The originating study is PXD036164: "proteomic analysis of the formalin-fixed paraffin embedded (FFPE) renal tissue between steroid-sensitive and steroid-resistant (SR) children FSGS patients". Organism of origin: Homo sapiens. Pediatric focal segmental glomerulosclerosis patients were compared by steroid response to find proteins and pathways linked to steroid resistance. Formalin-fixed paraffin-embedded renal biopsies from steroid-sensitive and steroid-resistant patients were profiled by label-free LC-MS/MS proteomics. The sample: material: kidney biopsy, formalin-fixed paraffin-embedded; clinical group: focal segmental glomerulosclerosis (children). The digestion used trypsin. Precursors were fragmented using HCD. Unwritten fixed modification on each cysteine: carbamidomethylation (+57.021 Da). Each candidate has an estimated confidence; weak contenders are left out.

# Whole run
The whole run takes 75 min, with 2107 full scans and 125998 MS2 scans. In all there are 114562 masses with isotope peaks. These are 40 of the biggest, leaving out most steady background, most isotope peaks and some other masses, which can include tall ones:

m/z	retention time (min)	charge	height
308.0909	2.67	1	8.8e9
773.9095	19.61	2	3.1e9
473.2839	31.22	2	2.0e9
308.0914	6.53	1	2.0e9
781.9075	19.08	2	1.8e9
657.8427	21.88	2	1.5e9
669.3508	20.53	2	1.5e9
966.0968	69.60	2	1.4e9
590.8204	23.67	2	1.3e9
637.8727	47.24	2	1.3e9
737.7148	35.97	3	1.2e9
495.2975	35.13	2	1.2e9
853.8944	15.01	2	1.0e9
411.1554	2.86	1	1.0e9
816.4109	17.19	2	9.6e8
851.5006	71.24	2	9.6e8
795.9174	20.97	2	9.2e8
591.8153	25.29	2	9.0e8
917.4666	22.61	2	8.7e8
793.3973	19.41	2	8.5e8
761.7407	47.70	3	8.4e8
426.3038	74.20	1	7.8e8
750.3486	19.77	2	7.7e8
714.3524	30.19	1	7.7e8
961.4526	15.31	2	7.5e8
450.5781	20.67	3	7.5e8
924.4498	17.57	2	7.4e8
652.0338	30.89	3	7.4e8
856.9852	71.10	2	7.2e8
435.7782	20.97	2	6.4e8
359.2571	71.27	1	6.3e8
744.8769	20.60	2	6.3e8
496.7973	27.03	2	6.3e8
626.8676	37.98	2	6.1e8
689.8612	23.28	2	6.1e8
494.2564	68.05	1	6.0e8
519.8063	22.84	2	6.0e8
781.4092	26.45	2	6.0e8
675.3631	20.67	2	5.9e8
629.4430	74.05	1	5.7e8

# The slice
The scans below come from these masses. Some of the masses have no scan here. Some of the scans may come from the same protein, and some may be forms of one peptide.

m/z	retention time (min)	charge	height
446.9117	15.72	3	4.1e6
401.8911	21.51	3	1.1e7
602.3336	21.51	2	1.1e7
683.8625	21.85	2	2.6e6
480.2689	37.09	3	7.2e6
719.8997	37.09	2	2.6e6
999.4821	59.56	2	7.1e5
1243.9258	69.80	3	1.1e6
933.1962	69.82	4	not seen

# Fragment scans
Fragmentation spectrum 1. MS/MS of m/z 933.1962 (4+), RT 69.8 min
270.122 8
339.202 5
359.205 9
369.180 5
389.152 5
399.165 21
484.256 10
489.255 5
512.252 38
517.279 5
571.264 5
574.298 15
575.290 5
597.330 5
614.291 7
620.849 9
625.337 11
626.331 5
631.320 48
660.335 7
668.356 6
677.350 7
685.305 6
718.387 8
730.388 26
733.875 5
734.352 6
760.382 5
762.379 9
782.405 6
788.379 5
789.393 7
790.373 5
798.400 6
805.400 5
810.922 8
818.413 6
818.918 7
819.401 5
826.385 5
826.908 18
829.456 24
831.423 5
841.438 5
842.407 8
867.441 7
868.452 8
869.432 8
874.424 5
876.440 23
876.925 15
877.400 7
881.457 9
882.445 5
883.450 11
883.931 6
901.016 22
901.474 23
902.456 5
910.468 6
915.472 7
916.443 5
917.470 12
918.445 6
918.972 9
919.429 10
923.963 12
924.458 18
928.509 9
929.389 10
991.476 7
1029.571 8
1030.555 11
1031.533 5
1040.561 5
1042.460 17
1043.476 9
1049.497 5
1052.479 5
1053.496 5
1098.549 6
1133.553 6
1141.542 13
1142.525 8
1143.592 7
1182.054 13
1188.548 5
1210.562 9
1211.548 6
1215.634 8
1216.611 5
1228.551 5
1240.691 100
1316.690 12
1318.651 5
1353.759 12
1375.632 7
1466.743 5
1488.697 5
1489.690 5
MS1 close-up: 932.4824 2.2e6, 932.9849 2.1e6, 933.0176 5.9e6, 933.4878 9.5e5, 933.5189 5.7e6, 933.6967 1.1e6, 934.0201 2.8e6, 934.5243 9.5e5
Possible sequences:
1. LGEPEDCAGIVSFLCSEDASYITGETVVVGGGTPSR, probability 0.90
Protein: Dehydrogenase/reductase SDR family member 4 (DHRS4, Q9BTZ2)
Annotation: 359.21 [y3], 517.28 [y5], 574.30 [y6], 614.29 [y7-NH3], 631.32 [y7], 730.39 [y8], 829.46 [y9], 831.42 [y17-H2O++], 867.44 [y18-NH3++], 924.46 [y19-H2O++], 928.51 [y10], 929.39 [b9], 1029.57 [y11], 1042.46 [b10], 1141.54 [b11], 1210.56 [b12-H2O], 1215.63 [y13], 1228.55 [b12], 1316.69 [y14], 1375.63 [b13], 1488.70 [b14], 1489.69 [b14 iso1]

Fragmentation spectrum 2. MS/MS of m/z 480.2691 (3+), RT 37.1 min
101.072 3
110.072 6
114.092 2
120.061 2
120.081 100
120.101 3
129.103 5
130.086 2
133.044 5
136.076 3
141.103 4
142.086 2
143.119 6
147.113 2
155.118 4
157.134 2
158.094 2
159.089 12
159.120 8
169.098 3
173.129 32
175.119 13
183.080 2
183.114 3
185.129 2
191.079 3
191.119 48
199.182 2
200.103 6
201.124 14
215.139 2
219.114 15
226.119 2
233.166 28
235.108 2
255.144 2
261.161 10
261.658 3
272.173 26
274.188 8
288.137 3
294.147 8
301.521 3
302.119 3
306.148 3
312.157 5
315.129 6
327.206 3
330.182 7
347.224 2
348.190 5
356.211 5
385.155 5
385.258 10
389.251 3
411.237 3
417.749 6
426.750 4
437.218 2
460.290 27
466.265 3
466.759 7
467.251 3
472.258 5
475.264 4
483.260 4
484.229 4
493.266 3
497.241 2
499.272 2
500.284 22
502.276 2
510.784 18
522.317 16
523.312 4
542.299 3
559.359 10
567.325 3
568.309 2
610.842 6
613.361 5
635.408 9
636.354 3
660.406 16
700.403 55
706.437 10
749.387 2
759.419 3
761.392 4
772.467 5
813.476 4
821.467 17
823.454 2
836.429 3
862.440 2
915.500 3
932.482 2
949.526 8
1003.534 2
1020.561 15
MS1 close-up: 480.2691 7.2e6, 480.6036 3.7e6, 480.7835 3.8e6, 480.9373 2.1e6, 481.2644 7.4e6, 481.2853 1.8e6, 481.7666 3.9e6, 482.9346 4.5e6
Possible sequences:
1. AFSIAQDALHIPR, probability 0.99
Protein: Calmin (CLMN, Q96JQ2)
Annotation: 101.07 [imm. Q], 110.07 [imm. H], 120.08 [imm. F], 157.13 [int IA-CO], 158.09 [y1-NH3], 173.13 [int SI-CO], 175.12 [y1], 183.11 [int SI-H2O], 185.13 [int IA], 191.12 [a2], 200.10 [int AQ], 201.12 [int SI], 219.11 [b2], 235.11 [int FS], 255.14 [y2-NH3], 261.66 [y4++], 272.17 [y2], 288.14 [b3-H2O], 306.15 [b3], 315.13 [int AQD], 385.26 [y3], 411.24 [y7++], 437.22 [int DALH], 466.27 [y8-H2O++], 466.76 [y8-NH3++], 472.26 [b5-H2O], 475.26 [y8++], 502.28 [y9-NH3++], 510.78 [y9++], 522.32 [y4], 567.33 [y10++], 610.84 [y11++], 635.41 [y5], 706.44 [y6], 821.47 [y7], 949.53 [y8], 1003.53 [y9-NH3], 1020.56 [y9]
Probably co-isolated: M[Oxidation]PGTVATLR, 2+, precursor 481.27. Ions: 302.12 [b3], 389.25 [y3], 460.29 [y4], 559.36 [y5], 660.41 [y6]

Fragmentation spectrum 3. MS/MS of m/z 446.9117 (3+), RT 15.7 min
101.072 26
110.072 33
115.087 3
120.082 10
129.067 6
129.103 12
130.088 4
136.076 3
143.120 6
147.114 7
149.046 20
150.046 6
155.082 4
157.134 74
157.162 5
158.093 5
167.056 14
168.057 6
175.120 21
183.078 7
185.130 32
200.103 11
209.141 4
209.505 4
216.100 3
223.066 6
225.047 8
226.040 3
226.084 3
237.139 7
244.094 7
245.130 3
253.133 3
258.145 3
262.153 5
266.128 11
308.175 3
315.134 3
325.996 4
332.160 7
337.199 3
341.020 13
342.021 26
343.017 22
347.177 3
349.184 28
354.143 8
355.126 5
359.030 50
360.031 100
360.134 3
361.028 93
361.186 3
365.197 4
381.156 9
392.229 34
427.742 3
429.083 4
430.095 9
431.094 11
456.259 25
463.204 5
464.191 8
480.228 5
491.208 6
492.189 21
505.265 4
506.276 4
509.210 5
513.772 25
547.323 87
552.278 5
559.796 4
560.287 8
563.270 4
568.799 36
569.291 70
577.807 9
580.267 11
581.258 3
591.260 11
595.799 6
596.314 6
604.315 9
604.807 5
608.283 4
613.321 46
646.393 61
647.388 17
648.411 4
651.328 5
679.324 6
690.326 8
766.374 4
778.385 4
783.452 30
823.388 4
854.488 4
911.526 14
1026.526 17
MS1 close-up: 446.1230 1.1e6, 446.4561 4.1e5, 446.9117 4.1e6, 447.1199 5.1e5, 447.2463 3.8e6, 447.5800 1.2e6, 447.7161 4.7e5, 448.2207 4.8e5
Possible sequences:
1. LAQDGAHVVVSSR, probability 0.99
Protein: Dehydrogenase/reductase SDR family member 4 (DHRS4, Q9BTZ2)
Annotation: 101.07 [imm. Q], 110.07 [imm. H], 129.07 [int GA], 157.13 [a2], 158.09 [y1-NH3], 175.12 [y1], 185.13 [b2], 200.10 [int AQ], 216.10 [int QD-CO], 244.09 [int QD], 262.15 [y2], 266.13 [int GAH], 308.18 [int AHV], 315.13 [int AQD], 332.16 [y3-NH3], 349.18 [y3], 365.20 [int GAHV], 381.16 [int DGAH], 392.23 [y7++], 456.26 [y9++], 513.77 [y10++], 547.32 [y5], 568.80 [y11-H2O++], 569.29 [y11-NH3++], 577.81 [y11++], 604.32 [y12-H2O++], 604.81 [y12-NH3++], 613.32 [y12++], 646.39 [y6], 783.45 [y7], 854.49 [y8]

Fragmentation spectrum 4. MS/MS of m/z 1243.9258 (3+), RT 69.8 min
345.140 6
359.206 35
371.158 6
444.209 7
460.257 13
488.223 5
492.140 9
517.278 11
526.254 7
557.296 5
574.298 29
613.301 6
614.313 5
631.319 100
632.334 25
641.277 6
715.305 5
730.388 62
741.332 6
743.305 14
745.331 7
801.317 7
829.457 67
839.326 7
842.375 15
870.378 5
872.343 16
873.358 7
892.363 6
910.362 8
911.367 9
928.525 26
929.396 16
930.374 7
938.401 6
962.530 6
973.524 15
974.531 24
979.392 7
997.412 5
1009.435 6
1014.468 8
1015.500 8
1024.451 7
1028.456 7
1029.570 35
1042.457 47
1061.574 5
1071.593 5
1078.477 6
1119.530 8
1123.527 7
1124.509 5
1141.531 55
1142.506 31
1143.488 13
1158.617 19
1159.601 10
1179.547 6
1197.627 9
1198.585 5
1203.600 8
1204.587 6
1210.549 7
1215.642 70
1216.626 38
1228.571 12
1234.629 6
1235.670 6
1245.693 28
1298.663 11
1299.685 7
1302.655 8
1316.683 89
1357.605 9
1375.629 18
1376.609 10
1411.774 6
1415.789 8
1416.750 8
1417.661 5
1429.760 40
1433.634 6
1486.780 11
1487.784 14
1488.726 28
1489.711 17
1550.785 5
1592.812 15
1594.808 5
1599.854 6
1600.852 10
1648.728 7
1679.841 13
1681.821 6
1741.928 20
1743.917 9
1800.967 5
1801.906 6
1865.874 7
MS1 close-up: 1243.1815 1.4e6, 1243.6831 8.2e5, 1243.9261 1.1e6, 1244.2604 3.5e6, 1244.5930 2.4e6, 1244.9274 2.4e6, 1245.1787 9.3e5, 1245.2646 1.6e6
The same neutral mass as scan 1, at another charge and at about the same time. Recurring here: that scan's y6, y7, y8, y9, y10, y11, y13 and y14.
Possible sequences:
1. LGEPEDCAGIVSFLCSEDASYITGETVVVGGGTPSR, probability 0.99
Protein: Dehydrogenase/reductase SDR family member 4 (DHRS4, Q9BTZ2)
Annotation: 359.21 [y3], 460.26 [y4], 492.14 [int CSED], 517.28 [y5], 526.25 [b5], 574.30 [y6], 613.30 [y7-H2O], 631.32 [y7], 641.28 [b6], 730.39 [y8], 801.32 [b7], 829.46 [y9], 872.34 [b8], 911.37 [b9-H2O], 928.53 [y10], 1014.47 [a10], 1024.45 [b10-H2O], 1029.57 [y11], 1042.46 [b10], 1123.53 [b11-H2O], 1141.53 [b11], 1158.62 [y12], 1197.63 [y13-H2O], 1198.59 [y13-NH3], 1210.55 [b12-H2O], 1215.64 [y13], 1228.57 [b12], 1298.66 [y14-H2O], 1299.69 [y14-NH3], 1316.68 [y14], 1357.61 [b13-H2O], 1375.63 [b13], 1411.77 [y15-H2O], 1429.76 [y15], 1488.73 [b14], 1592.81 [y16], 1648.73 [b15], 1679.84 [y17]

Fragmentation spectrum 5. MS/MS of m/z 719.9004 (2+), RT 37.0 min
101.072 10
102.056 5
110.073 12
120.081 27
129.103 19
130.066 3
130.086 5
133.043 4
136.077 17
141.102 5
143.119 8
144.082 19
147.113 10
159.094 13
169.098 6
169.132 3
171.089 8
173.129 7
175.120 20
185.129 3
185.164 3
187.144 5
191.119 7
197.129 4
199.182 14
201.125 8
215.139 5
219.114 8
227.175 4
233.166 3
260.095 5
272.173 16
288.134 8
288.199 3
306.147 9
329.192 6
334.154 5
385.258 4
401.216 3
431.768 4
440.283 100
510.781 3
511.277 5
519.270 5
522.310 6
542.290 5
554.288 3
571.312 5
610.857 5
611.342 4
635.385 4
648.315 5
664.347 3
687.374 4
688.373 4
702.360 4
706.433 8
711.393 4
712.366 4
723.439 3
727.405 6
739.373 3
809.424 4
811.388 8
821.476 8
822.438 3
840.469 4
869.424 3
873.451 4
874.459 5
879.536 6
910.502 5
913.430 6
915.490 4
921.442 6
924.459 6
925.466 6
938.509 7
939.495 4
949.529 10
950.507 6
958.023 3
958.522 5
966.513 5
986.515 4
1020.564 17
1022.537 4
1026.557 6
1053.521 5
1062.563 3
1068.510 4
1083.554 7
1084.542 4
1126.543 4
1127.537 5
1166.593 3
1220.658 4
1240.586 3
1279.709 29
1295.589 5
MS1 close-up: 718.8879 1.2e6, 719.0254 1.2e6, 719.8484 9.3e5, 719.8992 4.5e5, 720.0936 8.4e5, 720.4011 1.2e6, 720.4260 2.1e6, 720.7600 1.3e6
Same neutral mass as scan 2, at another charge and at about the same time. Shared peaks include that scan's y2, y3, y4, y6, y7, y8, y9 and y9++.
Possible sequences:
1. AFSIAQDALHIPR, probability 0.99
Protein: Calmin (CLMN, Q96JQ2)
Annotation: 101.07 [imm. Q], 110.07 [imm. H], 120.08 [imm. F], 175.12 [y1], 191.12 [a2], 219.11 [b2], 272.17 [y2], 288.13 [b3-H2O], 306.15 [b3], 385.26 [y3], 401.22 [b4-H2O], 510.78 [y9++], 522.31 [y4], 706.43 [y6], 711.39 [parent-NH3++], 821.48 [y7], 949.53 [y8], 1020.56 [y9]

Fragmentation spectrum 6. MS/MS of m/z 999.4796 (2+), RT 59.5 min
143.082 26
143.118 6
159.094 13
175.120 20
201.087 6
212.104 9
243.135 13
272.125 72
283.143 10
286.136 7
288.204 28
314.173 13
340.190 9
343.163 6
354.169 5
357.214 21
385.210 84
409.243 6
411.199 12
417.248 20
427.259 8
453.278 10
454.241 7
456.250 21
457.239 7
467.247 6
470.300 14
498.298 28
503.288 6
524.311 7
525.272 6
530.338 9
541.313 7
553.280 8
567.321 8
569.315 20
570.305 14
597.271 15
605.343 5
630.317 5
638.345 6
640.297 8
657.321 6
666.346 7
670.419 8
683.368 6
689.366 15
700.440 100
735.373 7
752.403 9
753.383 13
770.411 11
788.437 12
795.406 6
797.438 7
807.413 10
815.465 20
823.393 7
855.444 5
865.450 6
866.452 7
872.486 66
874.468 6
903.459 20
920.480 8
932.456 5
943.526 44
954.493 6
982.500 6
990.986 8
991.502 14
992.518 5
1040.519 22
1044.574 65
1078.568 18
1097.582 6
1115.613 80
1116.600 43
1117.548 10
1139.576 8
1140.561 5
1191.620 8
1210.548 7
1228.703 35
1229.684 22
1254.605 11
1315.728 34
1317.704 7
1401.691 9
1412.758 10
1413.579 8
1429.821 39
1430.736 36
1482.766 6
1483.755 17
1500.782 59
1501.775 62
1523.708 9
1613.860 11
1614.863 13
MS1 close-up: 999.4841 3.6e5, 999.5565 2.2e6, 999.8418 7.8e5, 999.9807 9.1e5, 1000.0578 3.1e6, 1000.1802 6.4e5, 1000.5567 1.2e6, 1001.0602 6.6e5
Possible sequences:
1. [Gln->pyro-Glu]-QEIGWFDVHDVGELNTR, probability 0.90
Protein: ATP-dependent translocase ABCB1 (ABCB1, P08183)
Annotation: 159.09 [imm. W], 175.12 [y1], 354.17 [b3], 503.29 [y4], 570.31 [y10++], 597.27 [b5], 689.37 [y6], 770.41 [y7-H2O], 788.44 [y7], 903.46 [y8], 1040.52 [y9], 1139.58 [y10], 1210.55 [b10], 1254.61 [y11], 1401.69 [y12]
Probably co-isolated: AAELIANSLATAGDGLIELR, 2+, precursor 999.56. Ions: 143.08 [b2], 272.13 [b3], 288.20 [y2], 385.21 [b4], 417.25 [y3], 498.30 [b5], 700.44 [y6], 815.47 [y7], 872.49 [y8], 943.53 [y9], 1044.57 [y10], 1115.61 [y11], 1228.70 [y12], 1315.73 [y13]

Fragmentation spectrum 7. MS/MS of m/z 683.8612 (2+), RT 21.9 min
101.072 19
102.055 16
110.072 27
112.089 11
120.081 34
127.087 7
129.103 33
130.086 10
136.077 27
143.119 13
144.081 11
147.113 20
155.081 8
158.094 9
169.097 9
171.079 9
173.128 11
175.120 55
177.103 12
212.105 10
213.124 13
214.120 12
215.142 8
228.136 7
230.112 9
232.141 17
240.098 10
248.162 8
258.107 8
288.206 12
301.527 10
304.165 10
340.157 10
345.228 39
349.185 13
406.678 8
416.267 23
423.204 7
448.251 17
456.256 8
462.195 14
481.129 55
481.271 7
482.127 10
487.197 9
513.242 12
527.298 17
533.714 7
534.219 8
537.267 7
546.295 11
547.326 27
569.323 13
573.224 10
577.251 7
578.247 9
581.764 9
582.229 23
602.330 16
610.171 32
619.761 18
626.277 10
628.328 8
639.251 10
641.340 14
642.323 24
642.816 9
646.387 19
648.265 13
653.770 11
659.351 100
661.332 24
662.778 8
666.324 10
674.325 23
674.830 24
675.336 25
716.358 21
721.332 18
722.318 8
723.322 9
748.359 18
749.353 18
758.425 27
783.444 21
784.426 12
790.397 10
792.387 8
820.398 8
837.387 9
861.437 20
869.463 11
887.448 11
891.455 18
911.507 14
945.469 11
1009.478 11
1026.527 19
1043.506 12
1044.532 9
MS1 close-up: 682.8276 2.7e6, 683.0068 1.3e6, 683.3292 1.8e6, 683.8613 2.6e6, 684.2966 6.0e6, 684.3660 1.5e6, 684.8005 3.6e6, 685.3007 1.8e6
Relative to scan 3, this peptide measures about 27.99 Da heavier. Recurring here: scan 3's y1, y3, y5, y6, y7 and y9++. Shifted by that mass: scan 3's b2 to 213.12.
Possible sequences:
1. [Formyl]-LAQDGAHVVVSSR, probability 0.85
Protein: Dehydrogenase/reductase SDR family member 4 (DHRS4, Q9BTZ2)
Annotation: 101.07 [imm. Q], 110.07 [imm. H], 112.09 [imm. R-NH3], 158.09 [y1-NH3], 175.12 [y1], 213.12 [b2], 349.19 [y3], 448.25 [y4], 456.26 [y9++], 547.33 [y5], 646.39 [y6], 675.34 [parent-NH3++], 721.33 [b7], 783.44 [y7], 820.40 [b8], 911.51 [y9], 1026.53 [y10]

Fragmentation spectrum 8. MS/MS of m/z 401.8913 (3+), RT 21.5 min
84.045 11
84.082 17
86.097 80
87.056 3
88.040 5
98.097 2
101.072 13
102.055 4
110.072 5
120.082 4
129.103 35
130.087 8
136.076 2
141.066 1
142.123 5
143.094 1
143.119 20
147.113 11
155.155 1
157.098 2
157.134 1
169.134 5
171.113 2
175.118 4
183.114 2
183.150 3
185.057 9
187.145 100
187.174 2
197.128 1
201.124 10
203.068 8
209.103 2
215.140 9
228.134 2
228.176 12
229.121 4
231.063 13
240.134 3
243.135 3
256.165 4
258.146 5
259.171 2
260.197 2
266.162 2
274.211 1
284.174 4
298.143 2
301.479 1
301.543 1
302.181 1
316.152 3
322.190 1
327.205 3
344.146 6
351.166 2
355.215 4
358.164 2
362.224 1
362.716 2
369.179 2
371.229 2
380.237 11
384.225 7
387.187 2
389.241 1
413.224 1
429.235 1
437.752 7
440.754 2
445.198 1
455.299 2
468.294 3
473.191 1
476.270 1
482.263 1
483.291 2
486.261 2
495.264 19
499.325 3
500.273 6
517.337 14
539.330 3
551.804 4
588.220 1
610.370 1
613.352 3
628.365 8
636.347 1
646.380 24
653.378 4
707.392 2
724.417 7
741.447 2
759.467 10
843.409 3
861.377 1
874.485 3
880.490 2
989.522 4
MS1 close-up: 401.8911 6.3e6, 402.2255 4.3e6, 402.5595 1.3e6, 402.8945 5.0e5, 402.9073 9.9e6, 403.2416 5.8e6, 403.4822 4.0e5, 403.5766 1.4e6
Possible sequences:
1. DLSELEEKLK, probability 0.98
Protein: Leucine carboxyl methyltransferase 1 (LCMT1, Q9UIC8)
Annotation: 84.05 [imm. E-H2O], 84.08 [imm. K-NH3], 86.10 [imm. L/I], 88.04 [a1], 102.06 [imm. E], 129.10 [y1-H2O], 130.09 [y1-NH3], 147.11 [y1], 201.12 [a2], 229.12 [b2], 259.17 [y4++], 260.20 [y2], 298.14 [b3-H2O], 316.15 [b3], 369.18 [int EEK-H2O], 371.23 [y6-H2O++], 380.24 [y6++], 387.19 [int EEK], 445.20 [b4], 499.33 [y4-H2O], 500.27 [int LEEK], 517.34 [y4], 628.37 [y5-H2O], 646.38 [y5], 741.45 [y6-H2O], 759.47 [y6]

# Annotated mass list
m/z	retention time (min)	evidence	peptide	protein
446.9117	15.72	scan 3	LAQDGAHVVVSSR	DHRS4
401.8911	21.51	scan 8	DLSELEEKLK	LCMT1
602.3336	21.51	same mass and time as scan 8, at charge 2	DLSELEEKLK	LCMT1
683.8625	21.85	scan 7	[Formyl]-LAQDGAHVVVSSR	DHRS4
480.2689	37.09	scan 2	AFSIAQDALHIPR	CLMN
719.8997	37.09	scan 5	AFSIAQDALHIPR	CLMN
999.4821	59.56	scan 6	[Gln->pyro-Glu]-QEIGWFDVHDVGELNTR	ABCB1
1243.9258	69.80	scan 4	LGEPEDCAGIVSFLCSEDASYITGETVVVGGGTPSR	DHRS4
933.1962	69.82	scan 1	LGEPEDCAGIVSFLCSEDASYITGETVVVGGGTPSR	DHRS4

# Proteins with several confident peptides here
- Scans 1, 3, 4 and 7: 2 peptides of Dehydrogenase/reductase SDR family member 4 (DHRS4, Q9BTZ2). These scans cover residues 52-64 and 242-277 of its 278 residues.